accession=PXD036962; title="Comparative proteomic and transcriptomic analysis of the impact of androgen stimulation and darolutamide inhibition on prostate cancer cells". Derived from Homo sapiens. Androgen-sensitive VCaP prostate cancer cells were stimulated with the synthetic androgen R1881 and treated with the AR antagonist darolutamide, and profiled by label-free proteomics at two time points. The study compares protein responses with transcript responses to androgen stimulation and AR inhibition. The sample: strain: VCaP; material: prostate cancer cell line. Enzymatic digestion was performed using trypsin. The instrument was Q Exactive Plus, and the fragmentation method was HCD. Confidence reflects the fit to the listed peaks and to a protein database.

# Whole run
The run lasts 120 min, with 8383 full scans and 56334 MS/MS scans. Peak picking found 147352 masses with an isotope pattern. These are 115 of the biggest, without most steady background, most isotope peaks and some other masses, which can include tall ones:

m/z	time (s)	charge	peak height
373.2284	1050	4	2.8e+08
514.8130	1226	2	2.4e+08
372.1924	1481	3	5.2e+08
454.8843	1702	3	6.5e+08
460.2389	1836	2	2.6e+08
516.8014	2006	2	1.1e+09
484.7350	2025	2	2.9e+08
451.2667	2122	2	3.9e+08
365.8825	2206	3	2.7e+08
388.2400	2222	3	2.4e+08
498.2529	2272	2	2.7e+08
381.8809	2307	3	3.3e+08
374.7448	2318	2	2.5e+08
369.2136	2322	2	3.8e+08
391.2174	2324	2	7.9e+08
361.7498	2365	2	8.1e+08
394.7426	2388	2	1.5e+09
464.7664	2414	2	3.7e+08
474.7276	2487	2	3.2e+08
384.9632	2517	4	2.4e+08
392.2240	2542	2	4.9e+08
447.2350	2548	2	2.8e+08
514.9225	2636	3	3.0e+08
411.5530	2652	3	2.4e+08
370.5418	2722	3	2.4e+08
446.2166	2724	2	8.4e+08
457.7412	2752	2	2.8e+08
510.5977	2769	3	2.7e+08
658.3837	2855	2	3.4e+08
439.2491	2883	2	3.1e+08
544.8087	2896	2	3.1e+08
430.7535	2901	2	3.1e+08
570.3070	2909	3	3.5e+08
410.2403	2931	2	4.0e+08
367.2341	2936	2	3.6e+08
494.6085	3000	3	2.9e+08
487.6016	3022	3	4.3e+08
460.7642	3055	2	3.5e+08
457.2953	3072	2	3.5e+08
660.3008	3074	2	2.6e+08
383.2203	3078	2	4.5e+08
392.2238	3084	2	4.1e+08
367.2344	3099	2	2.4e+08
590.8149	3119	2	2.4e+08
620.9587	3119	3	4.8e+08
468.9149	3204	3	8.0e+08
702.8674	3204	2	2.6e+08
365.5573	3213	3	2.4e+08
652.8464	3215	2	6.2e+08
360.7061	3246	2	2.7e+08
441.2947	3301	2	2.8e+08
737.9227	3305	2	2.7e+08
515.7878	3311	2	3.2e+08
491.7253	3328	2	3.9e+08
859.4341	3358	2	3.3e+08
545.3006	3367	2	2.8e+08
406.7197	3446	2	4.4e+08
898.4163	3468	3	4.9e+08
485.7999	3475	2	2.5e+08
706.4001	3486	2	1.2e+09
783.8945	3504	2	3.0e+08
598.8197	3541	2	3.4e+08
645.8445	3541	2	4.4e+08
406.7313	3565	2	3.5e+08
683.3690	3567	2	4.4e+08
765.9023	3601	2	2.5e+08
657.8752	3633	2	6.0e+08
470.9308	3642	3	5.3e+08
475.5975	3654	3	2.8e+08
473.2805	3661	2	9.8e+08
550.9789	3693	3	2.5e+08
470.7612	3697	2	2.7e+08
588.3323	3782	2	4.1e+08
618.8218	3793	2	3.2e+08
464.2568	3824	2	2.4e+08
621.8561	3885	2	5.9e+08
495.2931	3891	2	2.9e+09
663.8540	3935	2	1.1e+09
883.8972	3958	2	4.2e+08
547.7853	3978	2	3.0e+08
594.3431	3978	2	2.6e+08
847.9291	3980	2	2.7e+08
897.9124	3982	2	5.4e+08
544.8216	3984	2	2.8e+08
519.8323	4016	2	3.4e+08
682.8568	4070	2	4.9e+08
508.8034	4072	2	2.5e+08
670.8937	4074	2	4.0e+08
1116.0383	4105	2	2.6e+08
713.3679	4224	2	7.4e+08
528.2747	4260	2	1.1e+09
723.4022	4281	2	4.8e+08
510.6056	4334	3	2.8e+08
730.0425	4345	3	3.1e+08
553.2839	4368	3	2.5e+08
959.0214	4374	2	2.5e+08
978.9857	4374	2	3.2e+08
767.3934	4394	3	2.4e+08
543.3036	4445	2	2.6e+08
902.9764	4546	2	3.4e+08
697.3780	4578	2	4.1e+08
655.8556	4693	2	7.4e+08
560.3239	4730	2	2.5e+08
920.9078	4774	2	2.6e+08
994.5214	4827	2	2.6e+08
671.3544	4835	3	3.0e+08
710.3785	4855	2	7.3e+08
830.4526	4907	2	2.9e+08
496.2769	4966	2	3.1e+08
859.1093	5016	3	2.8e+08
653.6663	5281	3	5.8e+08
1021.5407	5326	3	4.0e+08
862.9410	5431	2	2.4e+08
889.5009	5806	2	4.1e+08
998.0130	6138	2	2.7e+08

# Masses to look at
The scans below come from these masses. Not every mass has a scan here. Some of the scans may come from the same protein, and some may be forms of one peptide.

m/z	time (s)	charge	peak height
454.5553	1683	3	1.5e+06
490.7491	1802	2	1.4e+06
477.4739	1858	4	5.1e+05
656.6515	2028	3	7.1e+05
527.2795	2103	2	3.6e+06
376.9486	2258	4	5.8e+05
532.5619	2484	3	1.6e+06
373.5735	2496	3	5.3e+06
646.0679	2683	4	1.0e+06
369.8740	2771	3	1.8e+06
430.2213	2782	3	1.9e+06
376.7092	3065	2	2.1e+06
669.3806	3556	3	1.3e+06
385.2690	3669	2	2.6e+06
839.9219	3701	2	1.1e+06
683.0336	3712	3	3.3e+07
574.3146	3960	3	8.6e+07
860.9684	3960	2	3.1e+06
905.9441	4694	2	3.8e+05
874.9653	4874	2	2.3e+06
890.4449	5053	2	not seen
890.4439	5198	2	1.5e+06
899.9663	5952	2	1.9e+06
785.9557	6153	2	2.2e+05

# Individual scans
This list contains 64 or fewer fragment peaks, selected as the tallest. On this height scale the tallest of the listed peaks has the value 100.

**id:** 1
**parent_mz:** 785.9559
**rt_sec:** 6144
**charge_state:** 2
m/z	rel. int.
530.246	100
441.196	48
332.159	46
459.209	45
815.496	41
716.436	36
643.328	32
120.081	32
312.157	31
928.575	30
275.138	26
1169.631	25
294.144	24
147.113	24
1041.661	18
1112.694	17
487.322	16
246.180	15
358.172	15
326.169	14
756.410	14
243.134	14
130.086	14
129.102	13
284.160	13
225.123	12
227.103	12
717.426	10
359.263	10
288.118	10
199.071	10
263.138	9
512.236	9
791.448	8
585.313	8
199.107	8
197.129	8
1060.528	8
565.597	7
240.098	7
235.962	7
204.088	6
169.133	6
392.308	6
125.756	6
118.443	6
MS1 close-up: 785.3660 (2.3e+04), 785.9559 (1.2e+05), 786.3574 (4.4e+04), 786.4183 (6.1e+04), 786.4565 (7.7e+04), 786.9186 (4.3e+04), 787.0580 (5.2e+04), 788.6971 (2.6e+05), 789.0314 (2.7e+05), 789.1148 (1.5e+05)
Interpreted peaks:
| m/z | ion |
|---|---|
| 147.11 | y1 |
| 246.18 | y2 |
| 359.26 | y3 |
| 487.32 | y4 |
| 716.44 | y6 |
| 815.50 | y7 |
| 928.58 | y8 |
| 1041.66 | y9 |
| 1112.69 | y10 |
| 243.13 | b2 |
| 459.21 | b4 |
| 530.25 | b5 |
| 643.33 | b6 |
| 756.41 | b7 |
| 129.10 | y1-H2O |
| 130.09 | y1-NH3 |
| 225.12 | b2-H2O |
| 312.16 | b3-H2O |
| 441.20 | b4-H2O |
| 512.24 | b5-H2O |
| 288.12 | internal-SEA |
| 358.17 | internal-TQQ |
Peptide: [+27.9949]-ITSEALLVTQQLVK (90%)
Source protein: Cullin-associated NEDD8-dissociated protein 1 (CAND1, Q86VP6)

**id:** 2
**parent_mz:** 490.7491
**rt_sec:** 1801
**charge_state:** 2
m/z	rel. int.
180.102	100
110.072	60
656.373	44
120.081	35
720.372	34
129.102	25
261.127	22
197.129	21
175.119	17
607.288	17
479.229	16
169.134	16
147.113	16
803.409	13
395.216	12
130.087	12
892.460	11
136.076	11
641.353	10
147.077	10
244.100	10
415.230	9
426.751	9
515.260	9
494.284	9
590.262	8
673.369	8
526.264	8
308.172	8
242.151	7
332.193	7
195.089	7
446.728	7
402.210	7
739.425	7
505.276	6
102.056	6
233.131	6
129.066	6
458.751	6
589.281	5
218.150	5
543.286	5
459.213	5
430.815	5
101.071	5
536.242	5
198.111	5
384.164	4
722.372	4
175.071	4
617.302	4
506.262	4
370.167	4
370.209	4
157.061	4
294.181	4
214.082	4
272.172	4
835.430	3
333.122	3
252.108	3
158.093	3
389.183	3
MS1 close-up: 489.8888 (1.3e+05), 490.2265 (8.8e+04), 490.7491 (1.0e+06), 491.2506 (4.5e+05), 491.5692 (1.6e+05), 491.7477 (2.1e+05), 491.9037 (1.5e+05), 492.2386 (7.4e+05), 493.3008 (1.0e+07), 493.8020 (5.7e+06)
Interpreted peaks:
| m/z | ion |
|---|---|
| 147.11 | y1 |
| 218.15 | y2 |
| 332.19 | y3 |
| 479.23 | y4 |
| 607.29 | y5 |
| 720.37 | y6 |
| 261.13 | b2 |
| 129.10 | y1-H2O |
| 130.09 | y1-NH3 |
| 415.23 | y4-CH4SO |
| 543.29 | y5-CH4SO |
| 590.26 | y5-NH3 |
| 656.37 | y6-CH4SO |
| 803.41 | y7-CH4SO |
| 197.13 | b2-CH4SO |
| 233.13 | a2 |
| 458.75 | prec-CH4SO++ |
| 101.07 | imm. Q |
Peptide: LM[+15.9949]LQM[+15.9949]NAK (99%)
Source protein: M-phase phosphoprotein 6 (MPHOSPH6, Q99547)

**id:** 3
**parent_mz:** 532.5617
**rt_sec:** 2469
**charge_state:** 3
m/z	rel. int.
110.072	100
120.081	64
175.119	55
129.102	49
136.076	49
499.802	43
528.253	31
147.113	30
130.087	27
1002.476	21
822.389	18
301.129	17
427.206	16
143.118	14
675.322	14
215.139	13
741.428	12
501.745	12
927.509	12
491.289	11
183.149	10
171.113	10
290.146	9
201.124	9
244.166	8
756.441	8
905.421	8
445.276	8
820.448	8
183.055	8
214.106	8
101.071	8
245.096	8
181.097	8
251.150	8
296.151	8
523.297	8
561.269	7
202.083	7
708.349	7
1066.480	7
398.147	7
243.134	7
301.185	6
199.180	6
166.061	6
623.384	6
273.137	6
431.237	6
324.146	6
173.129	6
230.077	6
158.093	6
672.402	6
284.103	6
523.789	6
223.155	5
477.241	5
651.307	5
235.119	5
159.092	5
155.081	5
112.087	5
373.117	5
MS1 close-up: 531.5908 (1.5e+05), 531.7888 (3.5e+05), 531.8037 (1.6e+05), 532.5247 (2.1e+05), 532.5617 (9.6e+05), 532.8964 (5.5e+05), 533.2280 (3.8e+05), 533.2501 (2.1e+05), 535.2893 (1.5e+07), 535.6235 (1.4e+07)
Interpreted peaks:
| m/z | ion |
|---|---|
| 175.12 | y1 |
| 290.15 | y2 |
| 427.21 | y3 |
| 214.11 | y3++ |
| 528.25 | y4 |
| 675.32 | y5 |
| 822.39 | y6 |
| 1066.48 | y8 |
| 230.08 | b2 |
| 158.09 | y1-NH3 |
| 905.42 | y7-CH4SO |
| 1002.48 | y8-CH4SO |
| 202.08 | a2 |
| 235.12 | internal-HP |
| 245.10 | internal-PM[+15.9949] |
| 273.14 | internal-YH-CO |
| 301.13 | internal-YH |
| 110.07 | imm. H |
| 112.09 | imm. R-NH3 |
| 120.08 | imm. F |
| 136.08 | imm. Y |
Peptide: NDYHPM[+15.9949]FFTHDR (99%)
Source protein: Engulfment and cell motility protein 2 (ELMO2, Q96JJ3)

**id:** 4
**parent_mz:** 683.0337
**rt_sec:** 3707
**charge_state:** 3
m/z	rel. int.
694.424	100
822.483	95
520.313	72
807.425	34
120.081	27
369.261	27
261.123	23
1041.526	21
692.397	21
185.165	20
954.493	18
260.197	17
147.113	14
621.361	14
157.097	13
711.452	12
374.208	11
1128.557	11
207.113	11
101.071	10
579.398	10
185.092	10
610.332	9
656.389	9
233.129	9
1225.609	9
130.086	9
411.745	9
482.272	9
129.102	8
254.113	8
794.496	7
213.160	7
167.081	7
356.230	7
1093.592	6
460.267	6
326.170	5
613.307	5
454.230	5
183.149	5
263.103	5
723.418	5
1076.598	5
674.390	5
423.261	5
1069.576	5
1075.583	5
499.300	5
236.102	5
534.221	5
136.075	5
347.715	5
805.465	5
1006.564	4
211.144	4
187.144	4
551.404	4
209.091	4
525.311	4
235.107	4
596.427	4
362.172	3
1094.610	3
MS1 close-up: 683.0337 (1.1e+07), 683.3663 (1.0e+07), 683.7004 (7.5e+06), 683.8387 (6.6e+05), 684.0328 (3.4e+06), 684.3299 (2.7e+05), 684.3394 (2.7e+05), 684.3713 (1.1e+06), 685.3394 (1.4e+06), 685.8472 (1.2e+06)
Interpreted peaks:
| m/z | ion |
|---|---|
| 147.11 | y1 |
| 260.20 | y2 |
| 423.26 | y3 |
| 520.31 | y4 |
| 621.36 | y5 |
| 692.40 | y6 |
| 807.43 | y7 |
| 954.49 | y8 |
| 1041.53 | y9 |
| 1128.56 | y10 |
| 1225.61 | y11 |
| 613.31 | y11++ |
| 213.16 | b2 |
| 369.26 | b3 |
| 579.40 | b5 |
| 694.42 | b6 |
| 347.72 | b6++ |
| 822.48 | b7 |
| 411.75 | b7++ |
| 460.27 | b8++ |
| 1006.56 | b9 |
| 1093.59 | b10 |
| 129.10 | y1-H2O |
| 130.09 | y1-NH3 |
| 674.39 | y6-H2O |
| 1075.58 | b10-H2O |
| 185.17 | a2 |
| 551.40 | a5 |
| 157.10 | internal-PS-CO |
| 167.08 | internal-PS-H2O |
| 183.15 | internal-PL-CO |
| 185.09 | internal-PS |
| 207.11 | internal-SF-CO |
| 211.14 | internal-PL |
| 233.13 | internal-PY-CO |
| 235.11 | internal-SF |
| 261.12 | internal-PY |
| 263.10 | internal-FD |
| 326.17 | internal-PLD |
| 362.17 | internal-TPY |
| 374.21 | internal-PYI |
| 454.23 | internal-PLDQ |
| 482.27 | internal-RPLD |
| 534.22 | internal-PSSFD |
| 101.07 | imm. Q |
| 120.08 | imm. F |
| 136.08 | imm. Y |
Peptide: VIRPLDQPSSFDATPYIK (99%)
Source protein: Cullin-associated NEDD8-dissociated protein 1 (CAND1, Q86VP6)

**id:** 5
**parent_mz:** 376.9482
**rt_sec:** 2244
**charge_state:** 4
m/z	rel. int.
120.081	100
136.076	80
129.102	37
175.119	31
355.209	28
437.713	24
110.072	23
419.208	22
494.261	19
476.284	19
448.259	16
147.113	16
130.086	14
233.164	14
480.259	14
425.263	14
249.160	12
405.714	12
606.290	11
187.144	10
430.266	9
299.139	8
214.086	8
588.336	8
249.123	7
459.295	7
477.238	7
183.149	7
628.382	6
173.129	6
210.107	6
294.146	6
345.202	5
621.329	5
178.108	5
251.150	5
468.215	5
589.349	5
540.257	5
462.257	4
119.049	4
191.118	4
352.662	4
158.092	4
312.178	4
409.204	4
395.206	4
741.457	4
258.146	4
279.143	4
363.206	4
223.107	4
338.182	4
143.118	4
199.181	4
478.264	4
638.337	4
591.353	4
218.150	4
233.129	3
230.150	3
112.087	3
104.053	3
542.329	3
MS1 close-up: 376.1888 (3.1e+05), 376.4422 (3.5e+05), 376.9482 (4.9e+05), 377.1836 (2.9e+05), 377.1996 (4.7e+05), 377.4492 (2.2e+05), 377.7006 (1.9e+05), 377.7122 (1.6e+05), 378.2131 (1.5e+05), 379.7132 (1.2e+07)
Interpreted peaks:
| m/z | ion |
|---|---|
| 175.12 | y1 |
| 419.21 | y3 |
| 210.11 | y3++ |
| 279.14 | b4++ |
| 352.66 | b5++ |
| 409.20 | b6++ |
| 437.71 | b7++ |
| 494.26 | b8++ |
| 158.09 | y1-NH3 |
| 355.21 | y3-CH4SO |
| 178.11 | y3-CH4SO++ |
| 540.26 | b4-NH3 |
| 104.05 | imm. M |
| 112.09 | imm. R-NH3 |
Peptide: RRDEM[+15.9949]LGLVPM[+15.9949]R (99%)
Source protein: DNA repair protein RAD50 (RAD50, Q92878)

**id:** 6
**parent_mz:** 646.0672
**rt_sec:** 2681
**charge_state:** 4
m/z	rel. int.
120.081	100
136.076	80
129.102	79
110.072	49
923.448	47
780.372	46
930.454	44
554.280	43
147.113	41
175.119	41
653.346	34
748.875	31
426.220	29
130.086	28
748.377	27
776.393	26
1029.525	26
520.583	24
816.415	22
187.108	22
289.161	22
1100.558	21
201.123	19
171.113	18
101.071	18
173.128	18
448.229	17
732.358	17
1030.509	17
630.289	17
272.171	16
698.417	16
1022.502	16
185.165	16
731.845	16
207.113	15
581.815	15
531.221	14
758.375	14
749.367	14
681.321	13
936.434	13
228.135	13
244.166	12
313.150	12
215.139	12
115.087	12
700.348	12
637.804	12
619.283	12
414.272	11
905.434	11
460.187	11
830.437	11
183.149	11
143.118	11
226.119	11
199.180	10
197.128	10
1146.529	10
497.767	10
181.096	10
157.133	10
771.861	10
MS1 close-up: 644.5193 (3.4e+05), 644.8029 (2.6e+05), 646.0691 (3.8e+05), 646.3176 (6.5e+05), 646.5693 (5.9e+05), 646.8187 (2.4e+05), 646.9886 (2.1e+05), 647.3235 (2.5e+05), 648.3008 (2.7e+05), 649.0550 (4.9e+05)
Interpreted peaks:
| m/z | ion |
|---|---|
| 175.12 | y1 |
| 289.16 | y2 |
| 426.22 | y3 |
| 554.28 | y4 |
| 653.35 | y5 |
| 816.42 | y6 |
| 930.45 | y7 |
| 1029.53 | y8 |
| 1100.56 | y9 |
| 681.32 | y11++ |
| 731.85 | y12++ |
| 780.37 | y13++ |
| 520.58 | y13+++ |
| 129.10 | b2++ |
| 923.45 | b8 |
| 748.38 | y13-CH4SO++ |
| 771.86 | y13-NH3++ |
| 905.43 | b8-H2O |
| 143.12 | internal-AV-CO |
| 171.11 | internal-AV |
| 197.13 | internal-VP |
| 228.14 | internal-VQ |
| 313.15 | internal-PTN |
| 460.19 | internal-PTNM[+15.9949] |
| 531.22 | internal-PTNM[+15.9949]A |
| 630.29 | internal-PTNM[+15.9949]AV |
| 101.07 | imm. Q |
| 110.07 | imm. H |
| 120.08 | imm. F |
| 136.08 | imm. Y |
| 748.88 | y13-CH4SO++ M+1 |
Peptide: KKDSETSFVPTNM[+15.9949]AVNYVQHNR (99%)
Source protein: Splicing factor C9orf78 (C9orf78, Q9NZ63)

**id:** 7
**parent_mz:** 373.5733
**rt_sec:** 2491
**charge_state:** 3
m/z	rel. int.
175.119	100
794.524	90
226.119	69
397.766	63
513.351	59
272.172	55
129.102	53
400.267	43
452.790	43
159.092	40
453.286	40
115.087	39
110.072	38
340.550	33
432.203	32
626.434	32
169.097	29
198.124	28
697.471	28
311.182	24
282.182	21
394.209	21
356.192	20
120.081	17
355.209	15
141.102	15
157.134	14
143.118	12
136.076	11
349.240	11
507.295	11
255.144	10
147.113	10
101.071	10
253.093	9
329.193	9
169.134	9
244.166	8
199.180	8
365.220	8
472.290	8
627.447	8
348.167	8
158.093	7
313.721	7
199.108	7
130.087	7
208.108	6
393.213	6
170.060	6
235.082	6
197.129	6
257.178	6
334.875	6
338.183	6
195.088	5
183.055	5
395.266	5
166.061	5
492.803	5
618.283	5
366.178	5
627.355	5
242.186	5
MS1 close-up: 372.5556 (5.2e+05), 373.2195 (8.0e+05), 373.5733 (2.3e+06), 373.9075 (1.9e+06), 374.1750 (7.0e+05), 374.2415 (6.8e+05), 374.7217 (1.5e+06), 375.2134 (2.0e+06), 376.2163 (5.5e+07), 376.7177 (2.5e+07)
Interpreted peaks:
| m/z | ion |
|---|---|
| 175.12 | y1 |
| 272.17 | y2 |
| 400.27 | y3 |
| 513.35 | y4 |
| 257.18 | y4++ |
| 626.43 | y5 |
| 313.72 | y5++ |
| 697.47 | y6 |
| 349.24 | y6++ |
| 794.52 | y7 |
| 397.77 | y7++ |
| 340.55 | y9+++ |
| 197.13 | b2 |
| 158.09 | y1-NH3 |
| 255.14 | y2-NH3 |
| 453.29 | y8-NH3++ |
| 169.13 | a2 |
| 141.10 | internal-PA-CO |
| 169.10 | internal-PA |
| 198.12 | internal-PQ-CO |
| 226.12 | internal-PQ |
| 242.19 | internal-LK |
| 282.18 | internal-PAI |
| 394.21 | internal-PQPA |
| 395.27 | internal-PAIL |
| 507.30 | internal-PQPAI |
| 101.07 | imm. Q |
Peptide: VPQPAILKPR (99%)
Source protein: DNA-directed RNA polymerase II subunit RPB1 (POLR2A, P24928)

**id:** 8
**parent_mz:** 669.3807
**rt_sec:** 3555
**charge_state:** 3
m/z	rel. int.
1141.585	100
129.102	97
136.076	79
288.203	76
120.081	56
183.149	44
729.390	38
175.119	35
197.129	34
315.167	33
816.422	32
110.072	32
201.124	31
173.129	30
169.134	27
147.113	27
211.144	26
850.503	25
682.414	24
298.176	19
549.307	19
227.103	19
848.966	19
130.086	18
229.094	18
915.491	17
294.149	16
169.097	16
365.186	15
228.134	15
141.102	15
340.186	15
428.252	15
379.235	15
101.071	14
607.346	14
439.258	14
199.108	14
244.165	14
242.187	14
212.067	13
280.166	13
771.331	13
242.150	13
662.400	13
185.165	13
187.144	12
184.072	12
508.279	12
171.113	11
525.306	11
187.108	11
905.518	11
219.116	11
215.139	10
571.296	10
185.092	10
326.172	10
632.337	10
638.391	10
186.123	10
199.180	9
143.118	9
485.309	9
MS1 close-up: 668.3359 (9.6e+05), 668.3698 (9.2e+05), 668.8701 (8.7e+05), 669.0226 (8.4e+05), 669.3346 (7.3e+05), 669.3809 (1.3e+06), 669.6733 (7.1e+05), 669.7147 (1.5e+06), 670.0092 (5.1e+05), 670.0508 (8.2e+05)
Interpreted peaks:
| m/z | ion |
|---|---|
| 175.12 | y1 |
| 288.20 | y2 |
| 632.34 | y5 |
| 729.39 | y6 |
| 816.42 | y7 |
| 915.49 | y8 |
| 1141.59 | y10 |
| 571.30 | y10++ |
| 848.97 | y15++ |
| 197.13 | b2 |
| 379.24 | b4-H2O |
| 607.35 | b6-NH3 |
| 169.13 | a2 |
| 280.17 | internal-PLS-H2O |
| 298.18 | internal-PLS |
| 315.17 | internal-SVQ |
| 326.17 | internal-PEV |
| 428.25 | internal-LSVQ |
| 525.31 | internal-PLSVQ |
| 638.39 | internal-PLSVQL |
| 101.07 | imm. Q |
Peptide: VPLSVQLKPEVSPTQDIR (98%)
Source protein: RanBP-type and C3HC4-type zinc finger-containing protein 1 (RBCK1, Q9BYM8)

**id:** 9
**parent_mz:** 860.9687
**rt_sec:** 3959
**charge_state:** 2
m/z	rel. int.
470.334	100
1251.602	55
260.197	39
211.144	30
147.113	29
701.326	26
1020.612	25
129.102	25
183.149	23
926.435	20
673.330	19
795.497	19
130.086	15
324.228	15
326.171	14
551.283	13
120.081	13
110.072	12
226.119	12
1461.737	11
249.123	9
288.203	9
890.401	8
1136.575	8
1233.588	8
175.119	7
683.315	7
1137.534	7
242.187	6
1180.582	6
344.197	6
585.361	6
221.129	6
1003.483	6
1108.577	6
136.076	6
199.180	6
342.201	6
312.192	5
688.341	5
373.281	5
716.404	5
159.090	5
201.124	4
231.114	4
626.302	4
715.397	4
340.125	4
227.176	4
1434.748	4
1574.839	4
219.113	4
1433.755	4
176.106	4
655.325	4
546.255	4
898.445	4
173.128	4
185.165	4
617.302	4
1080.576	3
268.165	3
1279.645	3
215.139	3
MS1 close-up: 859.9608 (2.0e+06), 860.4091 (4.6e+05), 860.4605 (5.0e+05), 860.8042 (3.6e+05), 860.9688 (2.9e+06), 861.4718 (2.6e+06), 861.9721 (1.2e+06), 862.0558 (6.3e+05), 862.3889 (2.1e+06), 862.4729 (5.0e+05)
Interpreted peaks:
| m/z | ion |
|---|---|
| 147.11 | y1 |
| 260.20 | y2 |
| 373.28 | y3 |
| 470.33 | y4 |
| 585.36 | y5 |
| 795.50 | y7 |
| 1020.61 | y9 |
| 249.12 | b2 |
| 701.33 | b6 |
| 926.44 | b8 |
| 1136.58 | b10 |
| 1251.60 | b11 |
| 626.30 | b11++ |
| 1461.74 | b13 |
| 129.10 | y1-H2O |
| 130.09 | y1-NH3 |
| 242.19 | y2-H2O |
| 231.11 | b2-H2O |
| 344.20 | b3-H2O |
| 546.26 | b5-H2O |
| 683.32 | b6-H2O |
| 1233.59 | b11-H2O |
| 617.30 | b11-H2O++ |
| 221.13 | a2 |
| 673.33 | a6 |
| 898.45 | a8 |
| 1108.58 | a10 |
| 173.13 | internal-IS-CO |
| 183.15 | internal-PI-CO |
| 199.18 | internal-LL-CO |
| 201.12 | internal-IS |
| 211.14 | internal-PI |
| 215.14 | internal-TI |
| 226.12 | internal-PQ |
| 227.18 | internal-LL |
| 324.23 | internal-PLL |
| 326.17 | internal-PID |
| 340.13 | internal-SDH |
| 551.28 | internal-PQPID |
| 110.07 | imm. H |
| 120.08 | imm. F |
Peptide: FTISDHPQPIDPLLK (99%)
Source protein: Cullin-associated NEDD8-dissociated protein 1 (CAND1, Q86VP6)

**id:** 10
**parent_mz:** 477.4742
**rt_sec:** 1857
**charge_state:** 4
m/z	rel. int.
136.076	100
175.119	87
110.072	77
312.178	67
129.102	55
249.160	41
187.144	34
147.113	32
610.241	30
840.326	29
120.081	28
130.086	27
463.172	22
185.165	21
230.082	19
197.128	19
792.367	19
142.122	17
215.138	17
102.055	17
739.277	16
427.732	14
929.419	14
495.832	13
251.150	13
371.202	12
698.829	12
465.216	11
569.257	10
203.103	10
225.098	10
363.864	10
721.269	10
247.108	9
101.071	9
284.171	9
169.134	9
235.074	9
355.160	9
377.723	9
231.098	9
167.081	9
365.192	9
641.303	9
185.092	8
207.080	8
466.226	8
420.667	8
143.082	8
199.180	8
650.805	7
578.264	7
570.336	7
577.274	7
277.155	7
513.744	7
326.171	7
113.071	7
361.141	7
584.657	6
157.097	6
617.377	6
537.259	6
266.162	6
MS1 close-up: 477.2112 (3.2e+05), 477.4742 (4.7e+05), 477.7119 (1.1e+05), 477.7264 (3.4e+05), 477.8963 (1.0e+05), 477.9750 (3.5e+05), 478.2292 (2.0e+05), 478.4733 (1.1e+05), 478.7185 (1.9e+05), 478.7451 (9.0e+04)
Interpreted peaks:
| m/z | ion |
|---|---|
| 147.11 | y1 |
| 284.17 | y2 |
| 371.20 | y3 |
| 792.37 | y7 |
| 929.42 | y8 |
| 465.22 | y8++ |
| 698.83 | y12++ |
| 466.23 | y12+++ |
| 277.16 | b2 |
| 129.10 | y1-H2O |
| 130.09 | y1-NH3 |
| 266.16 | y2-H2O |
| 577.27 | y10-NH3++ |
| 641.30 | y11-H2O++ |
| 578.26 | b10-NH3++ |
| 249.16 | a2 |
| 355.16 | internal-PEQ |
| 101.07 | imm. Q |
| 102.06 | imm. E |
| 110.07 | imm. H |
| 136.08 | imm. Y |
Peptide: LYM[+15.9949]SPEQIHGNSYSHK (90%)
Source protein: Eukaryotic translation initiation factor 2-alpha kinase 3 (EIF2AK3, Q9NZJ5)

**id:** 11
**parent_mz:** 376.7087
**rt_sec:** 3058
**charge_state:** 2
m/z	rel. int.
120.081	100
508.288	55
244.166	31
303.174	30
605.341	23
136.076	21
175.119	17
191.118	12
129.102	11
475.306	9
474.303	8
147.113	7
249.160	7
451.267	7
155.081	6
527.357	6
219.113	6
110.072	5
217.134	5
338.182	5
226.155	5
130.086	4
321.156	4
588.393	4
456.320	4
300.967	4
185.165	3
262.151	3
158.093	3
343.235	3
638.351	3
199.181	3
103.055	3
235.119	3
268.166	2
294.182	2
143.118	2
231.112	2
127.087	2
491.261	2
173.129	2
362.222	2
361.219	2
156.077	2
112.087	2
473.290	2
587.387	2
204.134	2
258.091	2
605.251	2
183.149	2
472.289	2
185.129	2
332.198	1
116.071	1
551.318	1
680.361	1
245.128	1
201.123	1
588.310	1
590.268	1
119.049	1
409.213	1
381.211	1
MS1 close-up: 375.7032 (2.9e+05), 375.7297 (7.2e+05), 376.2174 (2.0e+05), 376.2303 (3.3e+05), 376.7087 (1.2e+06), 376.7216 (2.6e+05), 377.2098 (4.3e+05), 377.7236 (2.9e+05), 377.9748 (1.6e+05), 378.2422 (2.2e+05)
Interpreted peaks:
| m/z | ion |
|---|---|
| 175.12 | y1 |
| 262.15 | y2 |
| 409.21 | y3 |
| 491.26 | b5 |
| 158.09 | y1-NH3 |
| 245.13 | y2-NH3 |
| 112.09 | imm. R-NH3 |
| 120.08 | imm. F |
Peptide: KAGSFSR (45%); or AASAIYR picked at isotope +1 (20%)
Source protein: Phospholipid transfer protein C2CD2L (C2CD2L, O14523), if the peptide is right

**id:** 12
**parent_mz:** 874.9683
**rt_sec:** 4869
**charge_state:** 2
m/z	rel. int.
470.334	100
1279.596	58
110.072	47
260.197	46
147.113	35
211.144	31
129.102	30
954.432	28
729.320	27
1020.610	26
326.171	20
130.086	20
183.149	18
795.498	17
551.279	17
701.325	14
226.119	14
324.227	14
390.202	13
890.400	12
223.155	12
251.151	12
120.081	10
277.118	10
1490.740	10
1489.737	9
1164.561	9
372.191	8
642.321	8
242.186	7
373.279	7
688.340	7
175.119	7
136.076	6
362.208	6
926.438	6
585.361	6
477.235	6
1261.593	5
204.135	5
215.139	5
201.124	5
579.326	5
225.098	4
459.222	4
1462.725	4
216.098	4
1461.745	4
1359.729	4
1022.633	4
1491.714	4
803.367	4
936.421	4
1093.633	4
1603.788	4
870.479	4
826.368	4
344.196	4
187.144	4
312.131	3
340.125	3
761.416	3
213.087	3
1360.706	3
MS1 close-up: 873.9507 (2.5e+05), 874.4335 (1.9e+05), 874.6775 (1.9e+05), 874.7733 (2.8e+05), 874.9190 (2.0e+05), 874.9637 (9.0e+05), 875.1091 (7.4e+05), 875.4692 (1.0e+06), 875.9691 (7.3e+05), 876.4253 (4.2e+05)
Relative to scan 9, the neutral mass is about 28.00 Da heavier. The peaks in common include scan 9's y1, y2, y3, y4, y5, y7 and y9. Moved by the same mass: that scan's b2 to 277.12, b6 to 729.32, b8 to 954.43, b10 to 1164.56, b11 to 1279.60.
Interpreted peaks:
| m/z | ion |
|---|---|
| 147.11 | y1 |
| 260.20 | y2 |
| 373.28 | y3 |
| 470.33 | y4 |
| 585.36 | y5 |
| 795.50 | y7 |
| 1020.61 | y9 |
| 1359.73 | y12 |
| 277.12 | b2 |
| 390.20 | b3 |
| 477.24 | b4 |
| 729.32 | b6 |
| 826.37 | b7 |
| 954.43 | b8 |
| 1164.56 | b10 |
| 1279.60 | b11 |
| 1489.74 | b13 |
| 129.10 | y1-H2O |
| 130.09 | y1-NH3 |
| 242.19 | y2-H2O |
| 372.19 | b3-H2O |
| 459.22 | b4-H2O |
| 936.42 | b8-H2O |
| 1261.59 | b11-H2O |
| 362.21 | a3 |
| 701.33 | a6 |
| 926.44 | a8 |
| 1461.75 | a13 |
| 183.15 | internal-PI-CO |
| 187.14 | internal-TI-CO |
| 201.12 | internal-IS |
| 211.14 | internal-PI |
| 213.09 | internal-DP |
| 215.14 | internal-TI |
| 226.12 | internal-PQ |
| 324.23 | internal-PLL |
| 326.17 | internal-PID |
| 340.13 | internal-SDH |
| 551.28 | internal-PQPID |
| 110.07 | imm. H |
| 120.08 | imm. F |
| 1490.74 | b13 M+1 |
Peptide: [+27.9949]-FTISDHPQPIDPLLK (85%)
Source protein: Cullin-associated NEDD8-dissociated protein 1 (CAND1, Q86VP6)

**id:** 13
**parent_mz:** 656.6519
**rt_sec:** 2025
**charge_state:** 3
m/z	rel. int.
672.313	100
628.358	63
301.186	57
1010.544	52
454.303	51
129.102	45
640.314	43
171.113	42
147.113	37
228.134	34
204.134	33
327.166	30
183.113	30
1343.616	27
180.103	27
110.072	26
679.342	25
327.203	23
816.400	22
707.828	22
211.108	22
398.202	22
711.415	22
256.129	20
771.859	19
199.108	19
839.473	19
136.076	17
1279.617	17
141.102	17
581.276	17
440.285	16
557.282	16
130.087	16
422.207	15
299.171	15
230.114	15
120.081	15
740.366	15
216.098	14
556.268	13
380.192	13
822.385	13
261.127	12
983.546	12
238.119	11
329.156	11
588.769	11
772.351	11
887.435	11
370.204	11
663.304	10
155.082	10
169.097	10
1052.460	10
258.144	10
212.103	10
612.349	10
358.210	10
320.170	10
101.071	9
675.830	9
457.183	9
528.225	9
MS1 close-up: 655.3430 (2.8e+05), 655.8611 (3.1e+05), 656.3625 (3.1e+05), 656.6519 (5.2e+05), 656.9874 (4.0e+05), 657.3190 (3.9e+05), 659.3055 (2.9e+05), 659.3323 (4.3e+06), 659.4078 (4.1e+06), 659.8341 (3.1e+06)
Interpreted peaks:
| m/z | ion |
|---|---|
| 147.11 | y1 |
| 204.13 | y2 |
| 422.21 | y4 |
| 679.34 | y7 |
| 816.40 | y8 |
| 887.44 | y9 |
| 1343.62 | y14 |
| 672.31 | y14++ |
| 707.83 | y15++ |
| 771.86 | y17++ |
| 822.39 | y18++ |
| 228.13 | b2 |
| 129.10 | y1-H2O |
| 130.09 | y1-NH3 |
| 358.21 | y4-CH4SO |
| 1279.62 | y14-CH4SO |
| 640.31 | y14-CH4SO++ |
| 663.30 | y14-H2O++ |
| 675.83 | y15-CH4SO++ |
| 211.11 | b2-NH3 |
| 212.10 | internal-TGA-H2O |
| 230.11 | internal-TGA |
| 238.12 | internal-PTG-H2O |
| 256.13 | internal-PTG |
| 258.14 | internal-SAV |
| 327.17 | internal-PTGA |
| 398.20 | internal-PTGAA |
| 457.18 | internal-PAGC[+57.0215]A |
| 528.23 | internal-PAGC[+57.0215]AA |
| 110.07 | imm. H |
Peptide: LNPTGAAPAGC[+57.0215]AAHSAVAM[+15.9949]GK (99%)
Source protein: Rab9 effector protein with kelch motifs (RABEPK, Q7Z6M1)
Likely also present: RGDIIGVQGNPGK, 2+, precursor 655.86. Ions: y3 301.19, b3 329.16, b6 612.35, b7 711.42, b8 839.47

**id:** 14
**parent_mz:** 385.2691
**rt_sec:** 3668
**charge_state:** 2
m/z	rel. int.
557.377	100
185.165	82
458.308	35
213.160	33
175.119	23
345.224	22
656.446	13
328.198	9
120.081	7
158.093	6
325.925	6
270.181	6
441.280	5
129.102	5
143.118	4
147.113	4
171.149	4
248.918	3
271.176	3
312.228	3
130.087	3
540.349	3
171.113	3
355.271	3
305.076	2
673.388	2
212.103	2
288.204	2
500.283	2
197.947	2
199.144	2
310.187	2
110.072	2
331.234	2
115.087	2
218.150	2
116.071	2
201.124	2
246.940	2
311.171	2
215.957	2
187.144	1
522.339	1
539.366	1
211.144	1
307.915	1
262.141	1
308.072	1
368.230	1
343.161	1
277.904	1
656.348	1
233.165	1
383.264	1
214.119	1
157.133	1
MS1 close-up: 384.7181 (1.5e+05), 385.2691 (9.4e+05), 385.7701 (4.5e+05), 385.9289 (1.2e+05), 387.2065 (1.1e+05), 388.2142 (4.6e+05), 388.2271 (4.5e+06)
Interpreted peaks:
| m/z | ion |
|---|---|
| 175.12 | y1 |
| 288.20 | y2 |
| 345.22 | y3 |
| 458.31 | y4 |
| 557.38 | y5 |
| 656.45 | y6 |
| 213.16 | b2 |
| 312.23 | b3 |
| 158.09 | y1-NH3 |
| 271.18 | y2-NH3 |
| 328.20 | y3-NH3 |
| 441.28 | y4-NH3 |
| 540.35 | y5-NH3 |
| 185.17 | a2 |
| 143.12 | internal-LG-CO |
| 171.11 | internal-LG |
| 171.15 | internal-VV-CO |
| 199.14 | internal-VV |
| 270.18 | internal-VLG |
| 383.26 | internal-VLGI |
Peptide: LVVLGIR (90%)

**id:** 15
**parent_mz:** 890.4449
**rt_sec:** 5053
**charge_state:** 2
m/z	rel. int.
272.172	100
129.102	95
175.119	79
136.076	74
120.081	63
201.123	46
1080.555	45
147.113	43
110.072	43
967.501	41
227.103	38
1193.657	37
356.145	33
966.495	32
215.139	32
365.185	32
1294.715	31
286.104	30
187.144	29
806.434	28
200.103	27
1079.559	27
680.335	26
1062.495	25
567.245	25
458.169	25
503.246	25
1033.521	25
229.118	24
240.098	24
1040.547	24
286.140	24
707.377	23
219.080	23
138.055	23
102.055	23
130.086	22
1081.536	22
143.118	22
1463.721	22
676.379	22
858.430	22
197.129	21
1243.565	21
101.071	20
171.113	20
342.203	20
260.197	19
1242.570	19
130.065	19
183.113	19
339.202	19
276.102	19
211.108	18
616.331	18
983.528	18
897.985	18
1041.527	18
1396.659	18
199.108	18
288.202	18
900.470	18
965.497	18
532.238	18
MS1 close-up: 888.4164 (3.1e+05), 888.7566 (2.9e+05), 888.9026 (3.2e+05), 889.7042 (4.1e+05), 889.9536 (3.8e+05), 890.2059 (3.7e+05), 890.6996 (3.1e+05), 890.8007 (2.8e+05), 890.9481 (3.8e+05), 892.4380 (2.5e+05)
Interpreted peaks: no ion series assigned
Peptide: none found

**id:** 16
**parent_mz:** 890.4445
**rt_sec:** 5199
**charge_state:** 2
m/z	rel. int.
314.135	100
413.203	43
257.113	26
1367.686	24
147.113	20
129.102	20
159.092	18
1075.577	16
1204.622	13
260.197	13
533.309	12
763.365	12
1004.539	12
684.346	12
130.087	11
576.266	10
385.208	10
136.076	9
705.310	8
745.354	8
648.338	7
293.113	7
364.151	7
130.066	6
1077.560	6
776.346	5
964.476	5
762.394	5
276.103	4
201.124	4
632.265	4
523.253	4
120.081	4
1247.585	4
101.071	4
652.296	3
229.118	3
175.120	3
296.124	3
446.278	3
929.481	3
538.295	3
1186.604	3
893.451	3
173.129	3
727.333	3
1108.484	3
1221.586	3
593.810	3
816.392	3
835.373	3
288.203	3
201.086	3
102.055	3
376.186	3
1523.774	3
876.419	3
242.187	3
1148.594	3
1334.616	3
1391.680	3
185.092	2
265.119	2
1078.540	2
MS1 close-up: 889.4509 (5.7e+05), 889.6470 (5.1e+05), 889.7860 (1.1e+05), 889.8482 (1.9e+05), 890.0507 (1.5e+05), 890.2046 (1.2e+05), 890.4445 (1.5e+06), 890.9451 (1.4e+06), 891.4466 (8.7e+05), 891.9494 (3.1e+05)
Interpreted peaks:
| m/z | ion |
|---|---|
| 147.11 | y1 |
| 260.20 | y2 |
| 446.28 | y3 |
| 533.31 | y4 |
| 648.34 | y5 |
| 763.37 | y6 |
| 1004.54 | y8 |
| 1075.58 | y9 |
| 538.30 | y9++ |
| 1204.62 | y10 |
| 1367.69 | y11 |
| 684.35 | y11++ |
| 1523.77 | y13 |
| 762.39 | y13++ |
| 257.11 | b2 |
| 314.14 | b3 |
| 413.20 | b4 |
| 576.27 | b5 |
| 705.31 | b6 |
| 776.35 | b7 |
| 1247.59 | b11 |
| 1334.62 | b12 |
| 129.10 | y1-H2O |
| 130.09 | y1-NH3 |
| 242.19 | y2-H2O |
| 745.35 | y6-H2O |
| 1186.60 | y10-H2O |
| 593.81 | y10-H2O++ |
| 296.12 | b3-H2O |
| 229.12 | a2 |
| 385.21 | a4 |
| 201.09 | internal-EA |
| 265.12 | internal-YE-CO |
| 293.11 | internal-YE |
| 364.15 | internal-YEA |
| 102.06 | imm. E |
| 136.08 | imm. Y |
| 159.09 | imm. W |
Peptide: [+27.9949]-EVGVYEALKDDSWLK (90%)
Source protein: Malate dehydrogenase, cytoplasmic (MDH1, P40925)

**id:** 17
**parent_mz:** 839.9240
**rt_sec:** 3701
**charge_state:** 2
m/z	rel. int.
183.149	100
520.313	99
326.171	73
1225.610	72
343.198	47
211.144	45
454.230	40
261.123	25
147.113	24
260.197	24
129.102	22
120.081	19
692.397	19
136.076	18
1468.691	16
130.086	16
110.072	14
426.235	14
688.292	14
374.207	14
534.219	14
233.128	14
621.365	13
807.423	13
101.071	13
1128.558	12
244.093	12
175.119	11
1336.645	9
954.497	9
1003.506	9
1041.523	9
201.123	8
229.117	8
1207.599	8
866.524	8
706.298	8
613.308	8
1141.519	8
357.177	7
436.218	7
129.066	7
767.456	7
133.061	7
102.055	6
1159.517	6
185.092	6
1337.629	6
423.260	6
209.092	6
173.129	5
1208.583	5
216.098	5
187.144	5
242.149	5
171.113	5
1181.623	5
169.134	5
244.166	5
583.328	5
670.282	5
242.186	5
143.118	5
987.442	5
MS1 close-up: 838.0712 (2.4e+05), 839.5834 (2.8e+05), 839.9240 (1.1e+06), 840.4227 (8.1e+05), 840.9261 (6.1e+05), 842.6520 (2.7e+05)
Compared with scan 4, this peptide measures about 368.25 Da lighter. Recurring here: that scan's y5, y6, y7, y8, y9, y10, y11 and y11++. Moved by the same mass: scan 4's b6 to 326.17 (b3 here), b7 to 454.23 (b4 here).
Interpreted peaks:
| m/z | ion |
|---|---|
| 147.11 | y1 |
| 260.20 | y2 |
| 423.26 | y3 |
| 520.31 | y4 |
| 621.37 | y5 |
| 692.40 | y6 |
| 807.42 | y7 |
| 954.50 | y8 |
| 1041.52 | y9 |
| 1128.56 | y10 |
| 1225.61 | y11 |
| 613.31 | y11++ |
| 1468.69 | y13 |
| 211.14 | b2 |
| 326.17 | b3 |
| 454.23 | b4 |
| 987.44 | b9 |
| 1159.52 | b11 |
| 129.10 | y1-H2O |
| 130.09 | y1-NH3 |
| 242.19 | y2-H2O |
| 1207.60 | y11-H2O |
| 1208.58 | y11-NH3 |
| 1336.65 | y12-NH3 |
| 436.22 | b4-H2O |
| 1141.52 | b11-H2O |
| 183.15 | a2 |
| 426.24 | a4 |
| 185.09 | internal-PS |
| 201.12 | internal-LD-CO |
| 216.10 | internal-DQ-CO |
| 229.12 | internal-LD |
| 233.13 | internal-PY-CO |
| 244.09 | internal-DQ |
| 261.12 | internal-PY |
| 357.18 | internal-LDQ |
| 374.21 | internal-PYI |
| 534.22 | internal-PSSFD |
| 101.07 | imm. Q |
| 120.08 | imm. F |
| 136.08 | imm. Y |
Peptide: PLDQPSSFDATPYIK (99%)
Source protein: Cullin-associated NEDD8-dissociated protein 1 (CAND1, Q86VP6)

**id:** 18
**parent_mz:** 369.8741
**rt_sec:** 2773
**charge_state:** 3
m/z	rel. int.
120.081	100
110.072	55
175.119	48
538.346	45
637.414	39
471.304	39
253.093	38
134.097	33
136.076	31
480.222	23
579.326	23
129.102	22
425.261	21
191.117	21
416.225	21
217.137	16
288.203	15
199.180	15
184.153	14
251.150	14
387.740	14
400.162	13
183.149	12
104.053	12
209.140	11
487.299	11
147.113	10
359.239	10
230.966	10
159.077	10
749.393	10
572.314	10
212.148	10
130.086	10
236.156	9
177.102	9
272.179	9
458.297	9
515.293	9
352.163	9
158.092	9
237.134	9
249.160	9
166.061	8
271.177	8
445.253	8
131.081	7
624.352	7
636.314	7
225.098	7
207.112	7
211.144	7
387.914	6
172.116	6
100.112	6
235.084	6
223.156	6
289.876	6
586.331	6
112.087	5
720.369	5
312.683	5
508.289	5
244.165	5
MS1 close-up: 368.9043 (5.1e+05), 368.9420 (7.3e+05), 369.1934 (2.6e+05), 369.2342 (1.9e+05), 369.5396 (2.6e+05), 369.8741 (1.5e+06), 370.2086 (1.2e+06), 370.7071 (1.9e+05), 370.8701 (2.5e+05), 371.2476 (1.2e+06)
Interpreted peaks:
| m/z | ion |
|---|---|
| 175.12 | y1 |
| 288.20 | y2 |
| 425.26 | y3 |
| 538.35 | y4 |
| 637.41 | y5 |
| 387.74 | y6++ |
| 445.25 | y7++ |
| 158.09 | y1-NH3 |
| 271.18 | y2-NH3 |
| 191.12 | a2 |
| 352.16 | internal-DHV |
| 400.16 | internal-FDH |
| 110.07 | imm. H |
| 112.09 | imm. R-NH3 |
| 120.08 | imm. F |
Peptide: AFDHVLHLR (99%)
Source protein: Nucleolar protein 6 (NOL6, Q9H6R4)

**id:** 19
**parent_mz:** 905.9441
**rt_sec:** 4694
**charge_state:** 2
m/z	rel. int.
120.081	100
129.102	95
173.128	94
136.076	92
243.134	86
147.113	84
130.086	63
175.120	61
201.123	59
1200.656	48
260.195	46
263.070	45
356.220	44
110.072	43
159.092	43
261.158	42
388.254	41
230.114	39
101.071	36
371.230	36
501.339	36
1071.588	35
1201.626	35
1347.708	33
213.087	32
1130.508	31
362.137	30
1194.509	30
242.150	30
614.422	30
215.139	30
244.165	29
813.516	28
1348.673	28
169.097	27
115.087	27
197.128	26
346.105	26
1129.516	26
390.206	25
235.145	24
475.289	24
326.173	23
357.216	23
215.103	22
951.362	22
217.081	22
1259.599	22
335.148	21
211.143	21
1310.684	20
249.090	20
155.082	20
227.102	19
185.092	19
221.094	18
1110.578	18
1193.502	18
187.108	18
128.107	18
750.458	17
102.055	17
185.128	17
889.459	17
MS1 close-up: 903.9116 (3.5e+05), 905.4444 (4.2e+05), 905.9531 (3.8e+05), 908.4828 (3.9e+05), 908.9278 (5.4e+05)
Interpreted peaks:
| m/z | ion |
|---|---|
| 147.11 | y1 |
| 260.20 | y2 |
| 388.25 | y3 |
| 501.34 | y4 |
| 614.42 | y5 |
| 813.52 | y7 |
| 1200.66 | y10 |
| 1347.71 | y11 |
| 215.10 | b2 |
| 362.14 | b3 |
| 129.10 | y1-H2O |
| 130.09 | y1-NH3 |
| 371.23 | y3-NH3 |
| 187.11 | a2 |
| 101.07 | imm. Q |
| 102.06 | imm. E |
| 120.08 | imm. F |
Peptide: VDM[+15.9949]TFEEEAQLLQLK picked at isotope +1 (80%)
Source protein: Peptidyl-prolyl cis-trans isomerase FKBP8 (FKBP8, Q14318), if the peptide is right

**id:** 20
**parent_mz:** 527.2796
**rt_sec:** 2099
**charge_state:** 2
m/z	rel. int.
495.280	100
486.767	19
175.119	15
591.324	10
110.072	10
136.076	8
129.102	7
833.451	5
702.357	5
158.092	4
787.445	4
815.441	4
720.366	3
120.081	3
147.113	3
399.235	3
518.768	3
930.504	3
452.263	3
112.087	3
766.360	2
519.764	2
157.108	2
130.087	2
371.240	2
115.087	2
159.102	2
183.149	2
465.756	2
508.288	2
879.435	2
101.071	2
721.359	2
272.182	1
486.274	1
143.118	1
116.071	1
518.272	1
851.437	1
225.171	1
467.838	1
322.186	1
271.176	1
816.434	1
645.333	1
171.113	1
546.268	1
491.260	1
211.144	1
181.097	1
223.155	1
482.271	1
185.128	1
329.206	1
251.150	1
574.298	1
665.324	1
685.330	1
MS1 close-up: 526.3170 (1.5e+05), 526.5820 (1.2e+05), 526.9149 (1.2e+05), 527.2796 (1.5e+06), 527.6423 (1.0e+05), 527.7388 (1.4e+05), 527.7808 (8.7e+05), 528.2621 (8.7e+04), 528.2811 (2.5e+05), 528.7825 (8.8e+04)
Interpreted peaks:
| m/z | ion |
|---|---|
| 175.12 | y1 |
| 508.29 | y4 |
| 399.24 | b3 |
| 546.27 | b4 |
| 766.36 | b6 |
| 879.44 | b7 |
| 157.11 | y1-H2O |
| 158.09 | y1-NH3 |
| 271.18 | y2-NH3 |
| 491.26 | y4-NH3 |
| 591.32 | y5-CH4SO |
| 720.37 | y6-CH4SO |
| 833.45 | y7-CH4SO |
| 482.27 | b4-CH4SO |
| 645.33 | b5-CH4SO |
| 702.36 | b6-CH4SO |
| 815.44 | b7-CH4SO |
| 371.24 | a3 |
| 495.28 | prec-CH4SO++ |
| 518.27 | prec-H2O++ |
| 518.77 | prec-NH3++ |
| 112.09 | imm. R-NH3 |
| 136.08 | imm. Y |
Peptide: RLEM[+15.9949]YGIR (99%)
Source protein: FERM, ARHGEF and pleckstrin domain-containing protein 1 (FARP1, Q9Y4F1)

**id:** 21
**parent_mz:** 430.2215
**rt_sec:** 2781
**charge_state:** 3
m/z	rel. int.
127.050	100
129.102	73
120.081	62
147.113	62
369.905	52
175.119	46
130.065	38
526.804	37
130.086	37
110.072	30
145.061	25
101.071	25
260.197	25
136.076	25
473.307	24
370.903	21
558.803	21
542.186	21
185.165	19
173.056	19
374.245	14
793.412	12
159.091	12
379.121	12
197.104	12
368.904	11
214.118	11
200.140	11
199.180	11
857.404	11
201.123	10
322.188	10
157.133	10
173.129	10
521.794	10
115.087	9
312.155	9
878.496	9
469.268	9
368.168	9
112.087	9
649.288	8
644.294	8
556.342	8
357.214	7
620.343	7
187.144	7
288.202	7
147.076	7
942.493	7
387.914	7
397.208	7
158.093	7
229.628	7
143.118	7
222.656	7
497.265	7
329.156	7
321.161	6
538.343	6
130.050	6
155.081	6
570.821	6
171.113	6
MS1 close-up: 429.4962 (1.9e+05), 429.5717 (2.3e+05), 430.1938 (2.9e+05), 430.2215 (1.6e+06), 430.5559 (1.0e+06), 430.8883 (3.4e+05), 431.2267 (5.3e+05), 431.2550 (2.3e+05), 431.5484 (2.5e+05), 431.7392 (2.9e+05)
Interpreted peaks:
| m/z | ion |
|---|---|
| 147.11 | y1 |
| 260.20 | y2 |
| 473.31 | y4 |
| 620.34 | y5 |
| 558.80 | y9++ |
| 173.06 | b2 |
| 129.10 | y1-H2O |
| 130.09 | y1-NH3 |
| 357.21 | y3-NH3 |
| 556.34 | y5-CH4SO |
| 526.80 | y9-CH4SO++ |
| 368.17 | b4-H2O |
| 145.06 | a2 |
| 329.16 | internal-DGR |
| 497.27 | internal-GRPW |
| 112.09 | imm. R-NH3 |
| 159.09 | imm. W |
Peptide: GDGRPWM[+15.9949]VNIK (99%)
Source protein: Complex I intermediate-associated protein 30, mitochondrial (NDUFAF1, Q9Y375)

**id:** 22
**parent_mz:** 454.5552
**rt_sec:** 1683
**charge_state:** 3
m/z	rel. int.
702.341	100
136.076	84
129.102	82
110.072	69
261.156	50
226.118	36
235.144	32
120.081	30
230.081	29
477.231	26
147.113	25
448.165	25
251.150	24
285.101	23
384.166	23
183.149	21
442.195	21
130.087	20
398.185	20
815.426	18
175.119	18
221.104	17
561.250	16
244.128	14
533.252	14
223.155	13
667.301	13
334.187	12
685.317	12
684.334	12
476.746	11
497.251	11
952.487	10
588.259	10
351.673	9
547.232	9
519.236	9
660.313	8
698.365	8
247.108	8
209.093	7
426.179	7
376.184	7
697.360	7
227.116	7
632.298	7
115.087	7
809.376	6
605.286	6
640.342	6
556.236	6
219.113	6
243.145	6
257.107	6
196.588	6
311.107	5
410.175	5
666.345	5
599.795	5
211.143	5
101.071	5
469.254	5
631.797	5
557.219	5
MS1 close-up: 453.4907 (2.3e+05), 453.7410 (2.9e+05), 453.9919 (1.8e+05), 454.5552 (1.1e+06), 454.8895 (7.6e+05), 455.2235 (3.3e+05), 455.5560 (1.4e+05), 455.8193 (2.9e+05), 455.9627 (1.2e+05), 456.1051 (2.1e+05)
Interpreted peaks:
| m/z | ion |
|---|---|
| 147.11 | y1 |
| 261.16 | y2 |
| 376.18 | y3 |
| 477.23 | y4 |
| 605.29 | y5 |
| 702.34 | y6 |
| 351.67 | y6++ |
| 815.43 | y7 |
| 952.49 | y8 |
| 476.75 | y8++ |
| 631.80 | y10++ |
| 410.18 | b3 |
| 547.23 | b4 |
| 660.31 | b5 |
| 129.10 | y1-H2O |
| 130.09 | y1-NH3 |
| 243.15 | y2-H2O |
| 244.13 | y2-NH3 |
| 588.26 | y5-NH3 |
| 684.33 | y6-H2O |
| 685.32 | y6-NH3 |
| 599.80 | y10-CH4SO++ |
| 235.14 | a2 |
| 519.24 | a4 |
| 183.15 | internal-LP-CO |
| 211.14 | internal-LP |
| 223.16 | internal-HL-CO |
| 226.12 | internal-PQ |
| 251.15 | internal-HL |
| 257.11 | internal-M[+15.9949]H-CO |
| 285.10 | internal-M[+15.9949]H |
| 311.11 | internal-YM[+15.9949] |
| 398.19 | internal-M[+15.9949]HL |
| 442.20 | internal-PQTD |
| 448.17 | internal-YM[+15.9949]H |
| 556.24 | internal-PQTDN |
| 561.25 | internal-YM[+15.9949]HL |
| 101.07 | imm. Q |
| 110.07 | imm. H |
| 136.08 | imm. Y |
| 632.30 | y10++ M+1 |
Peptide: VYM[+15.9949]HLPQTDNK (99%)
Source protein: DNA-directed RNA polymerase II subunit RPB1 (POLR2A, P24928)

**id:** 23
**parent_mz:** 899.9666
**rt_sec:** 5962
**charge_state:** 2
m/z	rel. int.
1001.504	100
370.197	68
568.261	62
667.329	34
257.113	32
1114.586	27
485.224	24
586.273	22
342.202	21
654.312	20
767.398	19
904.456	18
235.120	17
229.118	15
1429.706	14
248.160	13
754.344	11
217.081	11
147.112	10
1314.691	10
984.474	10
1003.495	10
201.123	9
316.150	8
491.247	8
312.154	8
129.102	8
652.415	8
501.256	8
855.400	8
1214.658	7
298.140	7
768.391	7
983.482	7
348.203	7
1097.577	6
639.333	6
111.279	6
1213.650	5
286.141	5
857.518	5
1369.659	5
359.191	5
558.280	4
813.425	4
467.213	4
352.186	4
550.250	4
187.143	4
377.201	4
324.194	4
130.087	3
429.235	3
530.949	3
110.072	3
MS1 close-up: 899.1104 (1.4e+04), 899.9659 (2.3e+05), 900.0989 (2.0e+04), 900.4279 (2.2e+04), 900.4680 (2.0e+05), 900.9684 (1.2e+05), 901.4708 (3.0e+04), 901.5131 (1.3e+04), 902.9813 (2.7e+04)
Interpreted peaks:
| m/z | ion |
|---|---|
| 147.11 | y1 |
| 248.16 | y2 |
| 377.20 | y3 |
| 491.25 | y4 |
| 654.31 | y5 |
| 767.40 | y6 |
| 904.46 | y7 |
| 1001.50 | y8 |
| 501.26 | y8++ |
| 1114.59 | y9 |
| 1213.65 | y10 |
| 1314.69 | y11 |
| 257.11 | b2 |
| 370.20 | b3 |
| 485.22 | b4 |
| 586.27 | b5 |
| 129.10 | y1-H2O |
| 130.09 | y1-NH3 |
| 359.19 | y3-H2O |
| 983.48 | y8-H2O |
| 984.47 | y8-NH3 |
| 352.19 | b3-H2O |
| 467.21 | b4-H2O |
| 568.26 | b5-H2O |
| 667.33 | b6-H2O |
| 229.12 | a2 |
| 342.20 | a3 |
| 558.28 | a5 |
| 201.12 | internal-TV |
| 217.08 | internal-DT |
| 235.12 | internal-PH |
| 298.14 | internal-DTV-H2O |
| 316.15 | internal-DTV |
| 348.20 | internal-LPH |
| 429.24 | internal-LDTV |
| 110.07 | imm. H |
| 1214.66 | y10 M+1 |
Peptide: [+27.9949]-DLLDTVLPHLYNETK (90%)
Source protein: Cullin-associated NEDD8-dissociated protein 1 (CAND1, Q86VP6)

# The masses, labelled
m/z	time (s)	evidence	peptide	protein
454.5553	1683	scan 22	VYM[+15.9949]HLPQTDNK	POLR2A
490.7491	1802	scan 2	LM[+15.9949]LQM[+15.9949]NAK	MPHOSPH6
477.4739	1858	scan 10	LYM[+15.9949]SPEQIHGNSYSHK	EIF2AK3
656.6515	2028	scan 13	LNPTGAAPAGC[+57.0215]AAHSAVAM[+15.9949]GK	RABEPK
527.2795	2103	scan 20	RLEM[+15.9949]YGIR	FARP1
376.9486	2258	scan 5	RRDEM[+15.9949]LGLVPM[+15.9949]R	RAD50
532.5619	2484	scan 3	NDYHPM[+15.9949]FFTHDR	ELMO2
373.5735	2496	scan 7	VPQPAILKPR	POLR2A
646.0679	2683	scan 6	KKDSETSFVPTNM[+15.9949]AVNYVQHNR	C9orf78
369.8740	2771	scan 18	AFDHVLHLR	NOL6
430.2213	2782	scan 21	GDGRPWM[+15.9949]VNIK	NDUFAF1
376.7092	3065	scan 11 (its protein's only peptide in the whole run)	KAGSFSR (only a guess)	C2CD2L, if the peptide is right (rests on one peptide)
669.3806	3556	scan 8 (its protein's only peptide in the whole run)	VPLSVQLKPEVSPTQDIR	RBCK1 (rests on one peptide)
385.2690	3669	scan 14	LVVLGIR	-
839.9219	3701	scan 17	PLDQPSSFDATPYIK	CAND1
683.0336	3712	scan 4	VIRPLDQPSSFDATPYIK	CAND1
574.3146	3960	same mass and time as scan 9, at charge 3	FTISDHPQPIDPLLK	CAND1
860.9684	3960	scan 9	FTISDHPQPIDPLLK	CAND1
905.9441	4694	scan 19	VDM[+15.9949]TFEEEAQLLQLK picked at isotope +1 (uncertain)	FKBP8, if the peptide is right
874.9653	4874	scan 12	[+27.9949]-FTISDHPQPIDPLLK	CAND1
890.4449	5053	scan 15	unlabelled	-
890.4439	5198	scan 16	[+27.9949]-EVGVYEALKDDSWLK	MDH1
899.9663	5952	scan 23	[+27.9949]-DLLDTVLPHLYNETK	CAND1
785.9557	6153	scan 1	[+27.9949]-ITSEALLVTQQLVK	CAND1

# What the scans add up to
- Scans 1, 4, 9, 12, 17 and 23: 5 peptides of Cullin-associated NEDD8-dissociated protein 1 (CAND1, Q86VP6). These scans cover residues 535-566, 991-1005 and 1043-1057 of its 1230 residues.
- Scans 7 and 22: 2 peptides of DNA-directed RNA polymerase II subunit RPB1 (POLR2A, P24928). These scans cover residues 574-583 and 1307-1317 of its 1970 residues.